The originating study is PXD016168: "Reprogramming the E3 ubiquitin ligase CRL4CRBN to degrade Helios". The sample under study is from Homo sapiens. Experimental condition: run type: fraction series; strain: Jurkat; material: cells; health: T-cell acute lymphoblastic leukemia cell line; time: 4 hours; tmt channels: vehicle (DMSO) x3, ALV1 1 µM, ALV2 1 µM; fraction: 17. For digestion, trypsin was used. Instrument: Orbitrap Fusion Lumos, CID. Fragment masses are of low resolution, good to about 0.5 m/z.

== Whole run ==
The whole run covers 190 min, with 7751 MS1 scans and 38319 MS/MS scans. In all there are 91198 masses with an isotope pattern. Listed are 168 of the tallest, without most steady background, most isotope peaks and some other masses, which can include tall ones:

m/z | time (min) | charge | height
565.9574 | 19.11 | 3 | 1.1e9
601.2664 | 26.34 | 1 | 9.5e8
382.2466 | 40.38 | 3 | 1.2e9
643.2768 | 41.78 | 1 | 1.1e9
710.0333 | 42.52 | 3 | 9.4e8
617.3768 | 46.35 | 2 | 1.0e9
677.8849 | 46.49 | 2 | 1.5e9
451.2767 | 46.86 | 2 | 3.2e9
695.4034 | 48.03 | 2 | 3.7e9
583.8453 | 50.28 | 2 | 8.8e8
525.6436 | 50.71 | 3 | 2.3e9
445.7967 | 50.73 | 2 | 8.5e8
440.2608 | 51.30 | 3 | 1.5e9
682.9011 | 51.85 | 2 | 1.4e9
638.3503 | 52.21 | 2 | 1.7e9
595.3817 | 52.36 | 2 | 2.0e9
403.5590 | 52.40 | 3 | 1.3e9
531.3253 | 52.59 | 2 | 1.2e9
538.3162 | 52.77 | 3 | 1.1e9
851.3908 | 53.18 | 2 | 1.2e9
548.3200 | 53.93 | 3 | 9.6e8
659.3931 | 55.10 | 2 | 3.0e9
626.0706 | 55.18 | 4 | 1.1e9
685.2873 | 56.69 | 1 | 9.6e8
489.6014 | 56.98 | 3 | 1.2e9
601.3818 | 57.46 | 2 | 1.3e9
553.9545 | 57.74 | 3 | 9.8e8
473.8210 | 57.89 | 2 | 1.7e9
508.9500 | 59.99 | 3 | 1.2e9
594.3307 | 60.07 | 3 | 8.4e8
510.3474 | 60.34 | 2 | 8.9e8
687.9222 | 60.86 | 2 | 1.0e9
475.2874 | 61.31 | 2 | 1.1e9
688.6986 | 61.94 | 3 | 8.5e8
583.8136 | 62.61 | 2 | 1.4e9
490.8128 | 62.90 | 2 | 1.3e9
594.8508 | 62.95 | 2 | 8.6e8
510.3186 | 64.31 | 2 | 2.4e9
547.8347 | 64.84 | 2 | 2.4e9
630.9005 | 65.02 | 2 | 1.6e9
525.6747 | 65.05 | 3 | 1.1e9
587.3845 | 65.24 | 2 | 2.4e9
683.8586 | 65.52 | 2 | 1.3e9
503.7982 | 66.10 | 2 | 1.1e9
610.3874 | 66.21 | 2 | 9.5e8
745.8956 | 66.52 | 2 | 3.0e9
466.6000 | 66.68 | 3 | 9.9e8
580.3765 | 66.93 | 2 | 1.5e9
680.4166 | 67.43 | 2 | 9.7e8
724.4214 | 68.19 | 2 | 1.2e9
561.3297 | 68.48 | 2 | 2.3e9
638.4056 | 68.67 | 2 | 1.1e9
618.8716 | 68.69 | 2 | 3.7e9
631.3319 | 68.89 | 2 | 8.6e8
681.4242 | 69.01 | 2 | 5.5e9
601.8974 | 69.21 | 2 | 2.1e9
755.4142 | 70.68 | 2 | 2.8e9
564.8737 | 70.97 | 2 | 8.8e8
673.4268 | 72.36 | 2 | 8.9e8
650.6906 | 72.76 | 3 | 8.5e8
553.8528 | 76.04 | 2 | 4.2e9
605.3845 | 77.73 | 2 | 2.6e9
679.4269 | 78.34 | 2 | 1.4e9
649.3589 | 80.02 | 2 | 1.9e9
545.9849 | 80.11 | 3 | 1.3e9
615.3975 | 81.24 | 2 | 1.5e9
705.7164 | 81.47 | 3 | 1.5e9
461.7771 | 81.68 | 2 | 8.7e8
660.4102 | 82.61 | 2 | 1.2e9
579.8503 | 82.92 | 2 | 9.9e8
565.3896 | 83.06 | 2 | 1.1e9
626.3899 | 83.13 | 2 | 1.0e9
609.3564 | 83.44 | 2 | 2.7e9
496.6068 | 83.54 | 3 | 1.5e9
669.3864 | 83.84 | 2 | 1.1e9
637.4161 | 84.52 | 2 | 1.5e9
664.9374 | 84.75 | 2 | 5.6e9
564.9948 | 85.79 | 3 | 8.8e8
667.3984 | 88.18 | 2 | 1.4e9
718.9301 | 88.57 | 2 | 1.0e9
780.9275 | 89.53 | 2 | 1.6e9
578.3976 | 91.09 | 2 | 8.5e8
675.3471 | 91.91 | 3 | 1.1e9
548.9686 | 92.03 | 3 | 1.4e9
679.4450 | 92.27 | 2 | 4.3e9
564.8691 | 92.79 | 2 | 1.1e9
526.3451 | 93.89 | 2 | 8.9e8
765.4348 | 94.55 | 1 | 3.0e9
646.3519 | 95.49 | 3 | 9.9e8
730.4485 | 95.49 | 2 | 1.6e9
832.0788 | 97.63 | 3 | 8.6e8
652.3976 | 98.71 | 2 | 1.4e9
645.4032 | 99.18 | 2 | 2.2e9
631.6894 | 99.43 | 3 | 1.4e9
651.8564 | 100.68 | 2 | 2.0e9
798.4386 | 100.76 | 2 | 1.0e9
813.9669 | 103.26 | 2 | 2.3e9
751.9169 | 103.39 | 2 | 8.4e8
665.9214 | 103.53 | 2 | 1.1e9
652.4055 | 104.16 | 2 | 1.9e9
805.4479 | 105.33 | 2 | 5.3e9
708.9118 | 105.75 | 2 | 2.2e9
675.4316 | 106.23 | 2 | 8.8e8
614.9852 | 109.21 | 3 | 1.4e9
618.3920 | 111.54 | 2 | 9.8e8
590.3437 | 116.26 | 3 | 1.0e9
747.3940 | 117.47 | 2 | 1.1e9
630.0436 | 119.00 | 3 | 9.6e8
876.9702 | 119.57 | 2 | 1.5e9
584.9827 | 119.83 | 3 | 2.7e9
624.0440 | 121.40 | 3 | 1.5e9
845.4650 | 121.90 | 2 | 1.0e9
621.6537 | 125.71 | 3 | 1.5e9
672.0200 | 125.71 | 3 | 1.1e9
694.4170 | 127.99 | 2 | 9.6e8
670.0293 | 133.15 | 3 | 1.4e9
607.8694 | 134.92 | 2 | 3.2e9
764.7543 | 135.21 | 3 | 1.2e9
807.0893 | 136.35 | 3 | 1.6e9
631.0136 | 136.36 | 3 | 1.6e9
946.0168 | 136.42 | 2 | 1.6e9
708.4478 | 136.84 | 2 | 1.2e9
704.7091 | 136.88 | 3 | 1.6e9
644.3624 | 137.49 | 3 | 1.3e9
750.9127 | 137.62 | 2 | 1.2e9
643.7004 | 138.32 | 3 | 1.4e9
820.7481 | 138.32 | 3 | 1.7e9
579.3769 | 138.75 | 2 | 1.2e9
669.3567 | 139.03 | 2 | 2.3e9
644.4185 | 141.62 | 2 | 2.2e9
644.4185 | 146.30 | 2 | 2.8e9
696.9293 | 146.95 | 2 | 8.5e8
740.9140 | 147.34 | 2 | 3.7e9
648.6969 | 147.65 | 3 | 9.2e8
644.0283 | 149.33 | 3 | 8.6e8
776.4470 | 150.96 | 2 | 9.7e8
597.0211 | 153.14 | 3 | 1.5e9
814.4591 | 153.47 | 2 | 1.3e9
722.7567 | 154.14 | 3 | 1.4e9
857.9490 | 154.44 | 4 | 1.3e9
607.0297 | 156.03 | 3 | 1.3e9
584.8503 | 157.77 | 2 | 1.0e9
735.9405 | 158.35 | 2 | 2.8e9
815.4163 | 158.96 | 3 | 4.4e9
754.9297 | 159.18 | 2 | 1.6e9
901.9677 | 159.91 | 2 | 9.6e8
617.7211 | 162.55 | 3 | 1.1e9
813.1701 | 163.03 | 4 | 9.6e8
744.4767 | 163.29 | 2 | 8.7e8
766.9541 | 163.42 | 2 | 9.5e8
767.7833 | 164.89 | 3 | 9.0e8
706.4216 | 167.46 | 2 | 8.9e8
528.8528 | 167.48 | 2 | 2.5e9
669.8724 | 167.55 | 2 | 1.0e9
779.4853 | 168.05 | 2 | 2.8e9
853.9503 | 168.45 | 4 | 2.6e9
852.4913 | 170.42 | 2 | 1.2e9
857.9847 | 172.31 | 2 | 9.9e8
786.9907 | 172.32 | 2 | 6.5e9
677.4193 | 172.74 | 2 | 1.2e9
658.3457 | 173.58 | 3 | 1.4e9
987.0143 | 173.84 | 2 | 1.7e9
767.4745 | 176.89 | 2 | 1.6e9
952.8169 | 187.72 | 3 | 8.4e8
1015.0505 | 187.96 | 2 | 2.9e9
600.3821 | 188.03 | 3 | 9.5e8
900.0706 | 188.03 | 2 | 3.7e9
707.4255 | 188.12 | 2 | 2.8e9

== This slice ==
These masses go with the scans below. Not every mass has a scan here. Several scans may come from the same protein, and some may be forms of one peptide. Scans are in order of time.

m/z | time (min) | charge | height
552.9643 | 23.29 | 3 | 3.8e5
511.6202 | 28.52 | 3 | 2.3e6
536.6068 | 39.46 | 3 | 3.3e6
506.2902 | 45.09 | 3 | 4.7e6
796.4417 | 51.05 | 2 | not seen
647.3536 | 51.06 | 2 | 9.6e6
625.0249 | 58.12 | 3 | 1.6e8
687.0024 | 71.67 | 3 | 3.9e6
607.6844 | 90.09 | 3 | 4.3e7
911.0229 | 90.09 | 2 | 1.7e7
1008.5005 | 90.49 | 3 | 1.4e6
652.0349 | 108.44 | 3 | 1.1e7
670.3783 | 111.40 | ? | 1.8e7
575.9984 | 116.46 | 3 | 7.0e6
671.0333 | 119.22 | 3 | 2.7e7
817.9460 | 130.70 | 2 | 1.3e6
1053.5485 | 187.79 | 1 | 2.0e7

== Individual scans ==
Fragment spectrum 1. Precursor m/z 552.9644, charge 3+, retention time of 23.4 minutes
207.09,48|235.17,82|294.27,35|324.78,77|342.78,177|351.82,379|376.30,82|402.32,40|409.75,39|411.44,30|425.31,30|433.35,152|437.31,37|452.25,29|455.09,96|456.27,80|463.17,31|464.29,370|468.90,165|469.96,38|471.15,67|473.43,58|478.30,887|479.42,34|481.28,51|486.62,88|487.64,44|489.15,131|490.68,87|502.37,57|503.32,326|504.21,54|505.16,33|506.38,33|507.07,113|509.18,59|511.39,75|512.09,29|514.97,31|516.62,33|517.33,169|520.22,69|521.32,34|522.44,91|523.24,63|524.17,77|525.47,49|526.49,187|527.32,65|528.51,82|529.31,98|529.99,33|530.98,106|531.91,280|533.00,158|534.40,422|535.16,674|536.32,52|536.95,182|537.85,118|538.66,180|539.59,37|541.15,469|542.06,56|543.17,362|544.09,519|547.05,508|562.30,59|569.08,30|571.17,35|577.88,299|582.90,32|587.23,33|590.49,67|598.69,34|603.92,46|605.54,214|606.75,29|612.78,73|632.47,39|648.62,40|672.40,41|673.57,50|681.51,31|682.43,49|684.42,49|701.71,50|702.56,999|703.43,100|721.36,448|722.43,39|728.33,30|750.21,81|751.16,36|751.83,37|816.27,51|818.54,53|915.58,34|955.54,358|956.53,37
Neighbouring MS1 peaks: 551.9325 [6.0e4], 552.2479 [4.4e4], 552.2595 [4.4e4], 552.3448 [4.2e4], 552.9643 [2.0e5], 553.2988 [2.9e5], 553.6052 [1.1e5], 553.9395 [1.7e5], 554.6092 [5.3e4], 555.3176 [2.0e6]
Assigned peaks: 376.30 is y1, 433.35 is y2, 534.40 is y3, 605.54 is y4, 702.56 is y5, 351.82 is y5 2+, 468.90 is y7 2+, 577.88 is y9 2+, 503.32 is b3, 721.36 is b5, 818.54 is b6, 955.54 is b7, 478.30 is b7 2+, 517.33 is y3-NH3, 684.42 is y5-H2O, 547.05 is precursor-H2O 3+, 504.21 is b3 M+1, 722.43 is b5 M+1, 956.53 is b7 M+1
ID: (tmt)-TGN(deam)SMPHPATGK(tmt)
Est. probability: 95%
Lower-ranked matches: none close
Protein: Treacle protein (TCOF1, Q13428)

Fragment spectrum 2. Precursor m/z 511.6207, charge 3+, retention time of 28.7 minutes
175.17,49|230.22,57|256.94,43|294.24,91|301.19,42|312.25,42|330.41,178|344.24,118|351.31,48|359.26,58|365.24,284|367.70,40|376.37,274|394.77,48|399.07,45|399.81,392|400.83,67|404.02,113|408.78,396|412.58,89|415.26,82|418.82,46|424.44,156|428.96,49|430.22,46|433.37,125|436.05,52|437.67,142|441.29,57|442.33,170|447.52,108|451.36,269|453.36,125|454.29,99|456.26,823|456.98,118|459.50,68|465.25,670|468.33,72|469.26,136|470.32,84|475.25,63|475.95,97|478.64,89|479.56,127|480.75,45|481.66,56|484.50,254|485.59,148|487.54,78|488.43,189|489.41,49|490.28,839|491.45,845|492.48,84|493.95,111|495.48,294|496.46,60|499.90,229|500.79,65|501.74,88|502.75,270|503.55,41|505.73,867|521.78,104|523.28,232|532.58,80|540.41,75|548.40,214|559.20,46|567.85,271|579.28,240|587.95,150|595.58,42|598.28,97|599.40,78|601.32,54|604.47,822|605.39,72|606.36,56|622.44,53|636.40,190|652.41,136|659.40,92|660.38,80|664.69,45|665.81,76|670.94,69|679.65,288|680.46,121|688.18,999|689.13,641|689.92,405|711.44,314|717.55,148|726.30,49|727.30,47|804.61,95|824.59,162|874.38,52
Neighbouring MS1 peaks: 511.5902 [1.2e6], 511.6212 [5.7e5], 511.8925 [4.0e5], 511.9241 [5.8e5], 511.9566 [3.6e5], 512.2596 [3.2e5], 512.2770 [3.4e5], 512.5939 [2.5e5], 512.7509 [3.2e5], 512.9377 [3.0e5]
Assigned peaks: 376.37 is y1, 491.45 is y2, 604.47 is y3, 717.55 is y4, 804.61 is y5, 540.41 is y7 2+, 601.32 is b3, 365.24 is b4 2+, 408.78 is b5 2+, 465.25 is b6 2+, 521.78 is b7 2+, 579.28 is b8 2+, 399.81 is b5-H2O 2+, 456.26 is b6-H2O 2+, 505.73 is precursor-H2O 3+, 492.48 is y2 M+1, 605.39 is y3 M+1
ID: (tmt)-SHM(ox)QSIIDK(tmt)
Est. probability: 95%
Lower-ranked matches: none close
Protein: Roquin-1 (RC3H1, Q5TC82) (or a close relative)

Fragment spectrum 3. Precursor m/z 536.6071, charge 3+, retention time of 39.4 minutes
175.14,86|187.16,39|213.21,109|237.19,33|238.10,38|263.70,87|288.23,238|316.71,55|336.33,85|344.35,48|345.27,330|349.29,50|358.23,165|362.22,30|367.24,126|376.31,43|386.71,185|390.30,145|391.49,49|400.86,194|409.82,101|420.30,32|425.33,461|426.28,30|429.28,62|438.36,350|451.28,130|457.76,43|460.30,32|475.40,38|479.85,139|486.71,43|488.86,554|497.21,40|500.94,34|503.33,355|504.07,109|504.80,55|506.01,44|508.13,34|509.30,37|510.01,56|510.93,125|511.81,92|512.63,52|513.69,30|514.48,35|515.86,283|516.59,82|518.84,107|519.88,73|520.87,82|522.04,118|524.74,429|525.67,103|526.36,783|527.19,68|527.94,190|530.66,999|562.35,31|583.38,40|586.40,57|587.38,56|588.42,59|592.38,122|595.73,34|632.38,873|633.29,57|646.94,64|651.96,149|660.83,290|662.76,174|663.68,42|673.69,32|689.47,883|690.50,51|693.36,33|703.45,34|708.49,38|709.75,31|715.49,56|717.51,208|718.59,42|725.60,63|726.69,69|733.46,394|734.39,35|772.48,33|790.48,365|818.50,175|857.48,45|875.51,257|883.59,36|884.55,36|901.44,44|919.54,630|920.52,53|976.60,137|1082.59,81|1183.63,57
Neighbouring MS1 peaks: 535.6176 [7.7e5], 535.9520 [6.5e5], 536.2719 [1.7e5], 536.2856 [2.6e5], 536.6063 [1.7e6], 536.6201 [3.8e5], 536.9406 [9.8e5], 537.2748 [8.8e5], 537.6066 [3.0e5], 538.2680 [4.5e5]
Assigned peaks: 175.14 is y1, 288.23 is y2, 425.33 is y3, 213.21 is y3 2+, 526.36 is y4, 263.70 is y4 2+, 689.47 is y5, 345.27 is y5 2+, 818.50 is y6, 409.82 is y6 2+, 875.51 is y7, 438.36 is y7 2+, 976.60 is y8, 488.86 is y8 2+, 390.30 is b1, 503.33 is b2, 632.38 is b3, 733.46 is b4, 367.24 is b4 2+, 790.48 is b5, 919.54 is b6, 460.30 is b6 2+, 1082.59 is b7, 1183.63 is b8, 592.38 is b8 2+, 660.83 is b9 2+, 717.51 is b10 2+, 509.30 is y4-NH3, 336.33 is y5-H2O 2+, 857.48 is y7-H2O, 479.85 is y8-H2O 2+, 715.49 is b4-H2O, 772.48 is b5-H2O, 451.28 is b6-H2O 2+, 651.96 is b9-H2O 2+, 362.22 is a1, 475.40 is a2, 530.66 is precursor-H2O 3+, 391.49 is b1 M+1, 426.28 is y3 M+1, 527.19 is y4 M+1, 633.29 is b3 M+1, 690.50 is y5 M+1, 734.39 is b4 M+1, 920.52 is b6 M+1
ID: (tmt)-C(cam)LETGEYTHIR
Est. probability: 99%
Lower-ranked matches: none close
Protein: THO complex subunit 2 (THOC2, Q8NI27)

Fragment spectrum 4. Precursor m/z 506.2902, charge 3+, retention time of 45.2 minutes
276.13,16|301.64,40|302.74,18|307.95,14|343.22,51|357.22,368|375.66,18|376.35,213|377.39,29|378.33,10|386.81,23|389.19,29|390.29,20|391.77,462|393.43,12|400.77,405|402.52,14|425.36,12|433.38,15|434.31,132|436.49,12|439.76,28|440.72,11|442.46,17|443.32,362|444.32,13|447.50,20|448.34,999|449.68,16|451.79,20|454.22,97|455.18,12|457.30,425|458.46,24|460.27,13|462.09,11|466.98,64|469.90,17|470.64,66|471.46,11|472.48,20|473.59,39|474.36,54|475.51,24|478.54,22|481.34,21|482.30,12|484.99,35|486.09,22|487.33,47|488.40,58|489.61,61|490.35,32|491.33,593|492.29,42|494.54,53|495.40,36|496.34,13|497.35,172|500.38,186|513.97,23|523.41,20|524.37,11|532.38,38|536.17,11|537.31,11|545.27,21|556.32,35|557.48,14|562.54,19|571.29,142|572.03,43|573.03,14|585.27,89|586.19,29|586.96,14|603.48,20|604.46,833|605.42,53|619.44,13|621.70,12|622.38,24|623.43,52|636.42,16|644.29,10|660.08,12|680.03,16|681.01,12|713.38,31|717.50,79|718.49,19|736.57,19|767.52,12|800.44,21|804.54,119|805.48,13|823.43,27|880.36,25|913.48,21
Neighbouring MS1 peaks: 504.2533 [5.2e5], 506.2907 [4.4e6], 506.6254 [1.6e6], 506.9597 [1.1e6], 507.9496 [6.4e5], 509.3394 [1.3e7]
Compared with scan 2, this peptide measures about 15.99 Da lighter. Shared peaks include scan 2's y1, y2, y3, y4 and y5. Moved by the same mass, divided by the ion's charge: that scan's b3 to 585.27, b4 2+ to 357.22, b5 2+ to 400.77, b6 2+ to 457.30, b8 2+ to 571.29.
Assigned peaks: 376.35 is y1, 491.33 is y2, 604.46 is y3, 717.50 is y4, 804.54 is y5, 466.98 is y6 2+, 532.38 is y7 2+, 454.22 is b2, 585.27 is b3, 713.38 is b4, 357.22 is b4 2+, 800.44 is b5, 400.77 is b5 2+, 913.48 is b6, 457.30 is b6 2+, 571.29 is b8 2+, 391.77 is b5-H2O 2+, 448.34 is b6-H2O 2+, 500.38 is precursor-H2O 3+, 377.39 is y1 M+1, 455.18 is b2 M+1, 492.29 is y2 M+1, 586.19 is b3 M+1, 605.42 is y3 M+1, 718.49 is y4 M+1, 805.48 is y5 M+1
ID: (tmt)-SHMQSIIDK(tmt)
Est. probability: 99%
Lower-ranked matches: none close
Protein: Roquin-1 (RC3H1, Q5TC82) (or a close relative)

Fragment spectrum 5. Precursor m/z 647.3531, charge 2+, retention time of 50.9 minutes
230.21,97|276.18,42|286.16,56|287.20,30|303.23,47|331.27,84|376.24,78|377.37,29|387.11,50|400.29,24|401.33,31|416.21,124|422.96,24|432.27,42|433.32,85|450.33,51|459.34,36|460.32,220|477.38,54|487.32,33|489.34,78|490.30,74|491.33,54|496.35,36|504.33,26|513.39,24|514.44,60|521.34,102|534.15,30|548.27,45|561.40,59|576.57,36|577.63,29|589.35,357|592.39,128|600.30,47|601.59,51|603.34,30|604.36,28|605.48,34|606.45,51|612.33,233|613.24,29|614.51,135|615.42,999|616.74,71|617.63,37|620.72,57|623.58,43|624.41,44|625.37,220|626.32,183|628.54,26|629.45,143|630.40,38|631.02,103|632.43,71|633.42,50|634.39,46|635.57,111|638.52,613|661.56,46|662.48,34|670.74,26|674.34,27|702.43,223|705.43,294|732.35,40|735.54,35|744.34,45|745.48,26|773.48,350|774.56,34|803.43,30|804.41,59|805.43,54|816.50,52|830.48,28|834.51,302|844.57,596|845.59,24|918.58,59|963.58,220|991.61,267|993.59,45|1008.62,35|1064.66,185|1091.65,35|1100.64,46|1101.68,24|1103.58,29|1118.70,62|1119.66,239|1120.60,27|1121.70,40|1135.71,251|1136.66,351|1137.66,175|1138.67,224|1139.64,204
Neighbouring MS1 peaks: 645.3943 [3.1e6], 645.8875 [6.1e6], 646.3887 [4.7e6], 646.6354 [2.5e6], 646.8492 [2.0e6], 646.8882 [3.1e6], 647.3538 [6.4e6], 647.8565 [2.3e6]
Assigned peaks: 450.33 is y3, 521.34 is y4, 592.39 is y5, 705.43 is y6, 834.51 is y7, 963.58 is y8, 331.27 is b1, 460.32 is b2, 589.35 is b3, 702.43 is b4, 773.48 is b5, 844.57 is b6, 991.61 is b7, 1119.66 is b8, 286.16 is y2-NH3, 433.32 is y3-NH3, 504.33 is y4-NH3, 561.40 is a3, 638.52 is precursor-H2O 2+, 774.56 is b5 M+1, 845.59 is b6 M+1, 1120.60 is b8 M+1
ID: (tmt)-TEEIAAFQR
Est. probability: 99%
Lower-ranked matches: none close
Protein: Kinesin-like protein KIF7 (KIF7, Q2M1P5)

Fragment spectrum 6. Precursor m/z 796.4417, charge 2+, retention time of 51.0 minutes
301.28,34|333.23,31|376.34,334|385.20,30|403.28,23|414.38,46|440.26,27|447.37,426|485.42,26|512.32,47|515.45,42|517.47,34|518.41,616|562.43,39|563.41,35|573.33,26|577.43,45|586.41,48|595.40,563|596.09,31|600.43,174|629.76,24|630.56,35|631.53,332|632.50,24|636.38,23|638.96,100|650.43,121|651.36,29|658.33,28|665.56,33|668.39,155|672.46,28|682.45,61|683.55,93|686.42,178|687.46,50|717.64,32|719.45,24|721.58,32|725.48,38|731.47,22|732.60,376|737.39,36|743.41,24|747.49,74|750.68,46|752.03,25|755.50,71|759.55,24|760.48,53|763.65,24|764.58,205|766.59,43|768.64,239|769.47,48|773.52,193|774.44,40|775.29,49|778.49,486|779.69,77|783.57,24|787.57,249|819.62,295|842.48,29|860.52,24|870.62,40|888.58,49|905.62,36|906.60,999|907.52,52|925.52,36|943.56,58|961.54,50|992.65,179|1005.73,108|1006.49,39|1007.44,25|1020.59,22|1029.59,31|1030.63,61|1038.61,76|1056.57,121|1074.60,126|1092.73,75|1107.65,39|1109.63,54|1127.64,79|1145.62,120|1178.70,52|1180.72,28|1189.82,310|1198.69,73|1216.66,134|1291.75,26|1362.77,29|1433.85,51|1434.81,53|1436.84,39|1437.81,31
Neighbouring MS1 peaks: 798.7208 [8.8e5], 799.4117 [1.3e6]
Assigned peaks: 376.34 is y1, 447.37 is y2, 518.41 is y3, 631.53 is y4, 732.60 is y5, 819.62 is y6, 906.60 is y7, 1005.73 is y8, 1092.73 is y9, 1189.82 is y10, 595.40 is y10 2+, 638.96 is y11 2+, 403.28 is b4, 686.42 is b7, 773.52 is b8, 860.52 is b9, 961.54 is b10, 1074.60 is b11, 1145.62 is b12, 1216.66 is b13, 888.58 is y7-H2O, 385.20 is b4-H2O, 668.39 is b7-H2O, 755.50 is b8-H2O, 842.48 is b9-H2O, 943.56 is b10-H2O, 1056.57 is b11-H2O, 1127.64 is b12-H2O, 1198.69 is b13-H2O, 787.57 is precursor-H2O 2+, 632.50 is y4 M+1, 687.46 is b7 M+1, 774.44 is b8 M+1, 907.52 is y7 M+1
ID: LDSSPSVSSTLAAK(tmt)
Est. probability: 99%
Lower-ranked matches: none close
Protein: Treacle protein (TCOF1, Q13428)

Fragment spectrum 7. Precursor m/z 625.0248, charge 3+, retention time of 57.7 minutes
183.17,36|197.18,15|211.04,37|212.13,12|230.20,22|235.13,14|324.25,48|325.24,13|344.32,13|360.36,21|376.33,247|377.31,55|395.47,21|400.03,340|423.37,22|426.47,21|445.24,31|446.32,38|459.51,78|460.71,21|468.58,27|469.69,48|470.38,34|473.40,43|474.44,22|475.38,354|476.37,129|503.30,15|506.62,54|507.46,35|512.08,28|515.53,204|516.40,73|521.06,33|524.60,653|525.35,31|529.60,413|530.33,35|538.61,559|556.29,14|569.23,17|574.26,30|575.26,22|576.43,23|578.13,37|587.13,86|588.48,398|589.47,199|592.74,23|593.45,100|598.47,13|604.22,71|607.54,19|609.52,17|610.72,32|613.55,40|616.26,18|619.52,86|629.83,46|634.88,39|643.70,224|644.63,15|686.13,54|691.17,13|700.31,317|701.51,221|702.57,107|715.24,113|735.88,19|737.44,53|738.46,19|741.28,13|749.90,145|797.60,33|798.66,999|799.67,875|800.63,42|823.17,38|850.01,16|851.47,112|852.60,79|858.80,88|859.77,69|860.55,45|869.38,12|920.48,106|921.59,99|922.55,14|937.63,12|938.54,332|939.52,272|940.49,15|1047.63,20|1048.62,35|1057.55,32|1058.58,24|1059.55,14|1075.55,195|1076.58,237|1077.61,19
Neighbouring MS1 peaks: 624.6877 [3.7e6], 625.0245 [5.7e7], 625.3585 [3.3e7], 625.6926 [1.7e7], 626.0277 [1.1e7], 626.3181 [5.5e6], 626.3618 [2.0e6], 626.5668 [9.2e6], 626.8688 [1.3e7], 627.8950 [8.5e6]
Assigned peaks: 376.33 is y1, 475.38 is y2, 588.48 is y3, 798.66 is y5, 400.03 is y5 2+, 468.58 is y6 2+, 512.08 is y7 2+, 473.40 is b2, 574.26 is b3, 737.44 is b4, 851.47 is b5, 938.54 is b6, 1075.55 is b7, 538.61 is b7 2+, 587.13 is b8 2+, 643.70 is b9 2+, 700.31 is b10 2+, 920.48 is b6-H2O, 1057.55 is b7-H2O, 445.24 is a2, 377.31 is y1 M+1, 476.37 is y2 M+1, 589.47 is y3 M+1, 738.46 is b4 M+1, 852.60 is b5 M+1, 1058.58 is b7-H2O M+1
ID: (tmt)-NETYNSHPLLVK(tmt)
Est. probability: 99%
Lower-ranked matches: none close
Protein: THO complex subunit 2 (THOC2, Q8NI27)

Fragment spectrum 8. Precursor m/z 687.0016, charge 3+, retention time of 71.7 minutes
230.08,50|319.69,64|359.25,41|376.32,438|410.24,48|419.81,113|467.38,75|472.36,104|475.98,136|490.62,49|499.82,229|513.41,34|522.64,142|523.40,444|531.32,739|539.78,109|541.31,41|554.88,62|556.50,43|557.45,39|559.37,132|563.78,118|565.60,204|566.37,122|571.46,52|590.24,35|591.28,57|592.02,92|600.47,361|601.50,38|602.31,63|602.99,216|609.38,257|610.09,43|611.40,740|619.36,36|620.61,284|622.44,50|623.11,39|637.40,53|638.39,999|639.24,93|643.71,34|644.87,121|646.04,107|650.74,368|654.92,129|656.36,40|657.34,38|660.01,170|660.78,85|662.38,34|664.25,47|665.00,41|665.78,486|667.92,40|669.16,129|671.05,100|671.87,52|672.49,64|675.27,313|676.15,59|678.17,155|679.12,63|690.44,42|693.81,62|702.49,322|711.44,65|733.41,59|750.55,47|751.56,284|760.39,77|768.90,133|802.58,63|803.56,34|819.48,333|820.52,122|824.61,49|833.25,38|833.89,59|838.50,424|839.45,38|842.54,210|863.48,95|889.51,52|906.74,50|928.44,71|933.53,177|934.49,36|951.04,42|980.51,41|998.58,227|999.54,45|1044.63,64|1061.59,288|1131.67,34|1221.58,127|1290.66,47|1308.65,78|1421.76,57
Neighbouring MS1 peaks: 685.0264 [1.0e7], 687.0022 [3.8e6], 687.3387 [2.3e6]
Assigned peaks: 376.32 is y1, 523.40 is y2, 638.39 is y3, 751.56 is y4, 838.50 is y5, 419.81 is y5 2+, 998.58 is y6, 499.82 is y6 2+, 563.78 is y7 2+, 359.25 is b1, 472.36 is b2, 559.37 is b3, 690.44 is b4, 819.48 is b5, 933.53 is b6, 467.38 is b6 2+, 1061.59 is b7, 1221.58 is b8, 611.40 is b8 2+, 1308.65 is b9, 654.92 is b9 2+, 1421.76 is b10, 711.44 is b10 2+, 768.90 is b11 2+, 842.54 is b12 2+, 980.51 is y6-H2O, 672.49 is b4-H2O, 1290.66 is b9-H2O, 702.49 is b10-H2O 2+, 531.32 is b7 2+ or a3, 639.24 is y3 M+1, 839.45 is y5 M+1, 934.49 is b6 M+1, 999.54 is y6 M+1
ID: (tmt)-ELSMENQC(cam)SLDM(ox)K(tmt)
Est. probability: 99%
Lower-ranked matches: none close
Protein: Roquin-1 (RC3H1, Q5TC82)

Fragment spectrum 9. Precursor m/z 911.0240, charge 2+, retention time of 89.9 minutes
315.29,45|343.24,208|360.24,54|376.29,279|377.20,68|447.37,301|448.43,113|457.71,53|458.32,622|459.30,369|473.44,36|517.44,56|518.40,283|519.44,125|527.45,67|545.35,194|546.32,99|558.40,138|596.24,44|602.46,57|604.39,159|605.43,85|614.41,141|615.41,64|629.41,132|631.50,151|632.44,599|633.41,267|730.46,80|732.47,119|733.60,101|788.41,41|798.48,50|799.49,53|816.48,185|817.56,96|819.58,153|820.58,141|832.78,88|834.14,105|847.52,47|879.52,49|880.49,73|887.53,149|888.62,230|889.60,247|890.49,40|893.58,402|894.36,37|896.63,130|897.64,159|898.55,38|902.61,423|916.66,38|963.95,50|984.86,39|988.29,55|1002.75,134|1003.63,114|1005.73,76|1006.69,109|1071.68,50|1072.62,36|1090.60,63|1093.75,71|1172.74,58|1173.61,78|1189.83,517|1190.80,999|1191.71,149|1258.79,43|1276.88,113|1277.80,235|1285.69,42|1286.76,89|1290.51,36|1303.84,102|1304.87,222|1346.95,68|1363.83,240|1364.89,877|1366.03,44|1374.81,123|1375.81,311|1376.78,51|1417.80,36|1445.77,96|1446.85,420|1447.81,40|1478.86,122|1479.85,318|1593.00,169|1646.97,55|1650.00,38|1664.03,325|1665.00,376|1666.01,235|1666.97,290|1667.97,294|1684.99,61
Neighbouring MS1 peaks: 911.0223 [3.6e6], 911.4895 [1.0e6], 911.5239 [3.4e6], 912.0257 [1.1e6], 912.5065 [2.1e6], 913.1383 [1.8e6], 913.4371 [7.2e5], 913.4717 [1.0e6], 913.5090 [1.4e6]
Relative to scan 6, the neutral mass is about 229.16 Da heavier. The peaks in common include scan 6's y1, y2, y3, y4, y5, y6, y8 and y10. Moved by the same mass: that scan's b4 to 632.44, b10 to 1190.80, b11 to 1303.84, b12 to 1374.81, b13 to 1445.77.
Assigned peaks: 376.29 is y1, 447.37 is y2, 518.40 is y3, 631.50 is y4, 732.47 is y5, 819.58 is y6, 1005.73 is y8, 1189.83 is y10, 1276.88 is y11, 1363.83 is y12, 1478.86 is y13, 343.24 is b1, 458.32 is b2, 545.35 is b3, 632.44 is b4, 816.48 is b6, 1190.80 is b10, 1303.84 is b11, 1374.81 is b12, 1445.77 is b13, 888.62 is y7-H2O, 889.60 is y7-NH3, 1258.79 is y11-H2O, 527.45 is b3-H2O, 614.41 is b4-H2O, 798.48 is b6-H2O, 799.49 is b6-NH3, 897.64 is b7-H2O, 1071.68 is b9-H2O, 1173.61 is b10-NH3, 1285.69 is b11-H2O, 315.29 is a1, 517.44 is a3, 604.39 is a4, 788.41 is a6, 887.53 is a7, 1417.80 is a13, 377.20 is y1 M+1, 448.43 is y2 M+1, 519.44 is y3 M+1, 633.41 is b4 M+1, 817.56 is b6 M+1, 890.49 is y7-NH3 M+1, 1191.71 is b10 M+1
ID: (tmt)-LDSSPSVSSTLAAK(tmt)
Est. probability: 99%
Lower-ranked matches: none close
Protein: Treacle protein (TCOF1, Q13428)

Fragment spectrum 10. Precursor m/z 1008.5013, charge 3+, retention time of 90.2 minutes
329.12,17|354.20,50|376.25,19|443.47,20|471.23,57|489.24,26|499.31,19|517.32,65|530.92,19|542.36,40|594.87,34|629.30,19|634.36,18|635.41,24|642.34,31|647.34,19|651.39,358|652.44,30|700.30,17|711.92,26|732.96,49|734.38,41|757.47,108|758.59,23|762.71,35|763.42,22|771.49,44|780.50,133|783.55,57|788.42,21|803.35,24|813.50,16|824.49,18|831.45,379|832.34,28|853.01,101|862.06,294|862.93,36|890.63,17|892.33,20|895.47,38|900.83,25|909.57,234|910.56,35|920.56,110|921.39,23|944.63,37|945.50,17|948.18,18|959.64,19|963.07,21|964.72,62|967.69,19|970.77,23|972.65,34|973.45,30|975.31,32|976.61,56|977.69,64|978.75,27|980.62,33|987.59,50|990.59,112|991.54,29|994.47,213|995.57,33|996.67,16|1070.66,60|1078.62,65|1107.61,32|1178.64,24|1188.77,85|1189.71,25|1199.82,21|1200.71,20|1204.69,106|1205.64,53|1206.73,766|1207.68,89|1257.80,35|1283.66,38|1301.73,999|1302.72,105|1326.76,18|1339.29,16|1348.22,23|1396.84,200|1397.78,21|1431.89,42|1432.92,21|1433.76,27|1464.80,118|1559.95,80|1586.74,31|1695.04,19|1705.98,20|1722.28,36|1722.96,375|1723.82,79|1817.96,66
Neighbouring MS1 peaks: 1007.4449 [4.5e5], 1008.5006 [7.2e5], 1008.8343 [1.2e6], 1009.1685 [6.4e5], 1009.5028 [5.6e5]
Assigned peaks: 647.34 is y5, 734.38 is y6, 831.45 is y7, 994.47 is y8, 1107.61 is y9, 1204.69 is y10, 1301.73 is y11, 651.39 is y11 2+, 1464.80 is y12, 732.96 is y12 2+, 1817.96 is y15, 909.57 is y15 2+, 1348.22 is y23 2+, 542.36 is b3, 757.47 is b5, 920.56 is b6, 977.69 is b7, 1078.62 is b8, 1206.73 is b9, 1431.89 is b11, 1559.95 is b12, 780.50 is b12 2+, 1722.96 is b13, 862.06 is b13 2+, 1257.80 is b20 2+, 1396.84 is b22 2+, 976.61 is y8-H2O, 1283.66 is y11-H2O, 1188.77 is b9-H2O, 771.49 is b12-H2O 2+, 853.01 is b13-H2O 2+, 758.59 is b5 M+1, 832.34 is y7 M+1, 921.39 is b6 M+1, 978.75 is b7 M+1, 995.57 is y8 M+1, 1205.64 is y10 M+1, 1207.68 is b9 M+1, 1302.72 is y11 M+1, 1432.92 is b11 M+1, 1723.82 is b13 M+1
ID: (tmt)-VVNSQYGTQPQQYPPIYPSHYDGR
Est. probability: 99%
Lower-ranked matches: none close
Protein: Roquin-1 (RC3H1, Q5TC82)

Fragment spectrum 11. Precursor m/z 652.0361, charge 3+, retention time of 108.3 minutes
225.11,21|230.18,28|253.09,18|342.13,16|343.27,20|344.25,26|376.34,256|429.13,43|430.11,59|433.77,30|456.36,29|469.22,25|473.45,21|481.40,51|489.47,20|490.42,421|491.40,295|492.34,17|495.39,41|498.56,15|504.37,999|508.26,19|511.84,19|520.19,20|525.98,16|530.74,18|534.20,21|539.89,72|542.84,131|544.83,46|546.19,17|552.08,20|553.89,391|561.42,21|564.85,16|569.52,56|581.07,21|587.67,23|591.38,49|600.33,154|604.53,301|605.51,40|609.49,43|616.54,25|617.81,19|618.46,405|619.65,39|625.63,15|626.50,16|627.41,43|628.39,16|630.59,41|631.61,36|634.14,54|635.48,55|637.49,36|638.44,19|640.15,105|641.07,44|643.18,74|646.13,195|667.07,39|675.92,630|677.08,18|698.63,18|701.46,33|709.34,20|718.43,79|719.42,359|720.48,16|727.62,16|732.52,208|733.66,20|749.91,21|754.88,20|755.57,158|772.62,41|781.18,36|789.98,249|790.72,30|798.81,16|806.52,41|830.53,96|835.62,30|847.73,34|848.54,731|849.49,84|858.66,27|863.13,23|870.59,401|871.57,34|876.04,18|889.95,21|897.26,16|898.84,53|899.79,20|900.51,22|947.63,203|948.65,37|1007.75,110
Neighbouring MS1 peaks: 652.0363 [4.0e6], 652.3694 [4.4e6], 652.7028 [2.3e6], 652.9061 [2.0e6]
Assigned peaks: 376.34 is y1, 491.40 is y2, 604.53 is y3, 719.42 is y4, 848.54 is y5, 947.63 is y6, 542.84 is y7 2+, 600.33 is y8 2+, 749.91 is y11 2+, 806.52 is y12 2+, 343.27 is b1, 456.36 is b2, 569.52 is b3, 755.57 is b5, 870.59 is b6, 1007.75 is b7, 504.37 is b7 2+, 553.89 is b8 2+, 618.46 is b9 2+, 675.92 is b10 2+, 732.52 is b11 2+, 789.98 is b12 2+, 701.46 is y4-H2O, 830.53 is y5-H2O, 646.13 is precursor-H2O 3+, 492.34 is y2 M+1, 605.51 is y3 M+1, 720.48 is y4 M+1, 849.49 is y5 M+1, 871.57 is b6 M+1, 948.65 is y6 M+1
ID: (tmt)-ILIGEDHVEDLDK(tmt)
Est. probability: 99%
Lower-ranked matches: none close
Protein: Transcription factor E2F8 (E2F8, A0AVK6)

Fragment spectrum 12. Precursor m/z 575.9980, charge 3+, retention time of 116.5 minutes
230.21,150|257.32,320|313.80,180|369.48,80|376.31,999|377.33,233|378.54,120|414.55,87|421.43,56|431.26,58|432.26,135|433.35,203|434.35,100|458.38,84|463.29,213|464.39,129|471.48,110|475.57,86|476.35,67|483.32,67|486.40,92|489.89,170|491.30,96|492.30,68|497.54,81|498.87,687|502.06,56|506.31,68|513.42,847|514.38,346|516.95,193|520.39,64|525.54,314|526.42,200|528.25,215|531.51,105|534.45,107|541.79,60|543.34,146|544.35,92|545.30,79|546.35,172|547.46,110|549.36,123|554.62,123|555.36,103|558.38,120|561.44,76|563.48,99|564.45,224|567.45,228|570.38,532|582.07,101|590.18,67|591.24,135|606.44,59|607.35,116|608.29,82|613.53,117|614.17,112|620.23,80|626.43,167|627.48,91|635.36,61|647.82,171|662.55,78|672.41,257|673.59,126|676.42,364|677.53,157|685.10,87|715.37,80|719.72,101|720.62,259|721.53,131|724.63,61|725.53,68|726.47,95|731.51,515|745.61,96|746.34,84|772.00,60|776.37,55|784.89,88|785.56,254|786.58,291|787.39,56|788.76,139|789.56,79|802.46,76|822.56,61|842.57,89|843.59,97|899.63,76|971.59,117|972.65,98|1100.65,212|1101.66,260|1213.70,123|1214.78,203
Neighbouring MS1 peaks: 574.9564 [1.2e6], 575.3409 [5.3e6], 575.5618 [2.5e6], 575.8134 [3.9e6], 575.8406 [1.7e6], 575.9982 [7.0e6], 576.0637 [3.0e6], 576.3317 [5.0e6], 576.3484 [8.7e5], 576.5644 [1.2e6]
Assigned peaks: 376.31 is y1, 513.42 is y2, 257.32 is y2 2+, 626.43 is y3, 313.80 is y3 2+, 471.48 is y6 2+, 543.34 is b3, 672.41 is b4, 785.56 is b5, 842.57 is b6, 971.59 is b7, 486.40 is b7 2+, 1100.65 is b8, 1213.70 is b9, 607.35 is b9 2+, 541.79 is b8-H2O 2+, 570.38 is precursor-H2O 3+, 377.33 is y1 M+1, 514.38 is y2 M+1, 627.48 is y3 M+1, 673.59 is b4 M+1
ID: (tmt)-ALEELGEELHK(tmt)
Est. probability: 99%
Lower-ranked matches: none close
Protein: Kinesin-like protein KIF7 (KIF7, Q2M1P5)

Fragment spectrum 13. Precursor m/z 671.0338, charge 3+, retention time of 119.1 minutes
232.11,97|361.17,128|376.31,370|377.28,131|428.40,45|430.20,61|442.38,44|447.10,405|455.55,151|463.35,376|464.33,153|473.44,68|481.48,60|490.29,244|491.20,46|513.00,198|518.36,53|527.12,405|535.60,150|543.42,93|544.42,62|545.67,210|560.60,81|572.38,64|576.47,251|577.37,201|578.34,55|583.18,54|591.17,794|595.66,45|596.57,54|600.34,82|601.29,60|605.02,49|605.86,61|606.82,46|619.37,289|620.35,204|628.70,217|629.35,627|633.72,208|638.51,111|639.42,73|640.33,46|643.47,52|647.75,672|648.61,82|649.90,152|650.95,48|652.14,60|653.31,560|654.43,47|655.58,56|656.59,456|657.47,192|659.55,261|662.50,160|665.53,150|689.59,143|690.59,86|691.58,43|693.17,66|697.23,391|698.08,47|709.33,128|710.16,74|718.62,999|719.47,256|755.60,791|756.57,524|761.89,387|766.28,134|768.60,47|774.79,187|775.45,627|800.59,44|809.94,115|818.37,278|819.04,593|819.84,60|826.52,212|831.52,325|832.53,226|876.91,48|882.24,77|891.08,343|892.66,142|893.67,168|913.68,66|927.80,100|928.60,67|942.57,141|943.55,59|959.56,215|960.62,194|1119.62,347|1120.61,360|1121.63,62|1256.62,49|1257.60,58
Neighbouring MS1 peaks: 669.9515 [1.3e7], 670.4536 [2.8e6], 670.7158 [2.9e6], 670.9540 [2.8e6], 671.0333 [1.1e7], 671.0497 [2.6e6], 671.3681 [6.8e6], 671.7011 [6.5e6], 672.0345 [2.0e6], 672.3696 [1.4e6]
Assigned peaks: 232.11 is y2, 361.17 is y3, 490.29 is y4, 619.37 is y5, 718.62 is y6, 831.52 is y7, 959.56 is y8, 1119.62 is y9, 560.60 is y9 2+, 1256.62 is y10, 442.38 is b2, 543.42 is b3, 656.59 is b4, 755.60 is b5, 892.66 is b6, 447.10 is b6 2+, 527.12 is b7 2+, 591.17 is b8 2+, 647.75 is b9 2+, 697.23 is b10 2+, 761.89 is b11 2+, 942.57 is y8-NH3, 638.51 is b4-H2O or b9-H2O 2+, 491.20 is y4 M+1, 657.47 is b4 M+1, 719.47 is y6 M+1, 943.55 is y8-NH3 M+1
ID: (tmt)-LVTLVHC(cam)QLVEEEGR
Est. probability: 99%
Lower-ranked matches: none close
Protein: Roquin-1 (RC3H1, Q5TC82)

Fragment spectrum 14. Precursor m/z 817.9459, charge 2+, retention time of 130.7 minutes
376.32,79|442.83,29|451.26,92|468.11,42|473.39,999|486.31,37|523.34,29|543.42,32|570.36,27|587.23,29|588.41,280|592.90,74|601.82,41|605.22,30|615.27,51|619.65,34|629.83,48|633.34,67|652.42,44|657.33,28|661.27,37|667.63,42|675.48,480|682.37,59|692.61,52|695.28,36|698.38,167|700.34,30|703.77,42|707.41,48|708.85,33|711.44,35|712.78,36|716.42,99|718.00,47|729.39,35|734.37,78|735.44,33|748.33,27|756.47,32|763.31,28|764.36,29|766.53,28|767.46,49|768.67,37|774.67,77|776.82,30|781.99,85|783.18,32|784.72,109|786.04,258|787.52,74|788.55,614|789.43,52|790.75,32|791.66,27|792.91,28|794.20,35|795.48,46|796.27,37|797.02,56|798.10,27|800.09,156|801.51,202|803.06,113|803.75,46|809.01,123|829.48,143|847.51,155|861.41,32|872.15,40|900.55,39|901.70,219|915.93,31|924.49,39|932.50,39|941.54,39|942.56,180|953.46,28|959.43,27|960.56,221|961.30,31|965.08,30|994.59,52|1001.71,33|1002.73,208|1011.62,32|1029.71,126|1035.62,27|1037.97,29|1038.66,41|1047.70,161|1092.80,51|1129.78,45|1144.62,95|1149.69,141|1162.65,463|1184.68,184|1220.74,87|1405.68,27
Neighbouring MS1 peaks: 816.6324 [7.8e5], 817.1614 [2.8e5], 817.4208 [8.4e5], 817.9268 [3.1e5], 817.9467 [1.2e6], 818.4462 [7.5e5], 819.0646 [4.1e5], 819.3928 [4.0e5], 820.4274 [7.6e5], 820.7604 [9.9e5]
Assigned peaks: 376.32 is y1, 473.39 is y2, 588.41 is y3, 675.48 is y4, 788.55 is y5, 901.70 is y6, 451.26 is y6 2+, 1002.73 is y7, 1149.69 is y8, 1220.74 is y9, 486.31 is b5, 633.34 is b6, 734.37 is b7, 847.51 is b8, 960.56 is b9, 1047.70 is b10, 1162.65 is b11, 615.27 is b6-H2O, 716.42 is b7-H2O, 829.48 is b8-H2O, 942.56 is b9-H2O, 1029.71 is b10-H2O, 1144.62 is b11-H2O, 809.01 is precursor-H2O 2+, 735.44 is b7 M+1, 789.43 is y5 M+1
ID: EVGEAFTILSDPK(tmt)
Est. probability: 99%
Lower-ranked matches: none close
Protein: DnaJ homolog subfamily C member 7 (DNAJC7, Q99615)

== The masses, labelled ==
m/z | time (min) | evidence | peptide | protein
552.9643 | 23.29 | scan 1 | (tmt)-TGN(deam)SMPHPATGK(tmt) | TCOF1
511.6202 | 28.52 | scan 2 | (tmt)-SHM(ox)QSIIDK(tmt) | RC3H1 (or a close relative)
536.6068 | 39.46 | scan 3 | (tmt)-C(cam)LETGEYTHIR | THOC2
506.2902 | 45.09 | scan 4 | (tmt)-SHMQSIIDK(tmt) | RC3H1 (or a close relative)
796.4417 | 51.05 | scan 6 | LDSSPSVSSTLAAK(tmt) | TCOF1
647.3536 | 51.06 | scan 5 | (tmt)-TEEIAAFQR | KIF7
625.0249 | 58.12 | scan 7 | (tmt)-NETYNSHPLLVK(tmt) | THOC2
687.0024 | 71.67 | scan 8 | (tmt)-ELSMENQC(cam)SLDM(ox)K(tmt) | RC3H1
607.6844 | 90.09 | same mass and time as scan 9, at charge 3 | (tmt)-LDSSPSVSSTLAAK(tmt) | TCOF1
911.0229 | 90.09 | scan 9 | (tmt)-LDSSPSVSSTLAAK(tmt) | TCOF1
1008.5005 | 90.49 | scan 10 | (tmt)-VVNSQYGTQPQQYPPIYPSHYDGR | RC3H1
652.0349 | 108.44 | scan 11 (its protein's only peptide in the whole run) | (tmt)-ILIGEDHVEDLDK(tmt) | E2F8 (rests on one peptide)
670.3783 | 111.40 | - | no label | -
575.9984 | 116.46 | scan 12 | (tmt)-ALEELGEELHK(tmt) | KIF7
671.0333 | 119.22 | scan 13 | (tmt)-LVTLVHC(cam)QLVEEEGR | RC3H1
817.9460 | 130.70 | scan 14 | EVGEAFTILSDPK(tmt) | DNAJC7
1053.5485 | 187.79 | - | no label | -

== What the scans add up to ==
- Scans 1, 6 and 9: 2 peptides of Treacle protein (TCOF1, Q13428). These scans cover residues 135-146 and 1225-1238 of its 1488 residues.
- Scans 2, 4, 8, 10 and 13: 4 peptides of Roquin-1 (RC3H1, Q5TC82). These scans cover residues 137-151, 315-323, 650-673 and 1042-1054 of its 1133 residues. 1 of the peptides could also come from a close relative.
- Scans 3 and 7: 2 peptides of THO complex subunit 2 (THOC2, Q8NI27). These scans cover residues 529-540 and 1111-1121 of its 1593 residues.
- Scans 5 and 12: 2 peptides of Kinesin-like protein KIF7 (KIF7, Q2M1P5). These scans cover residues 881-889 and 928-938 of its 1343 residues.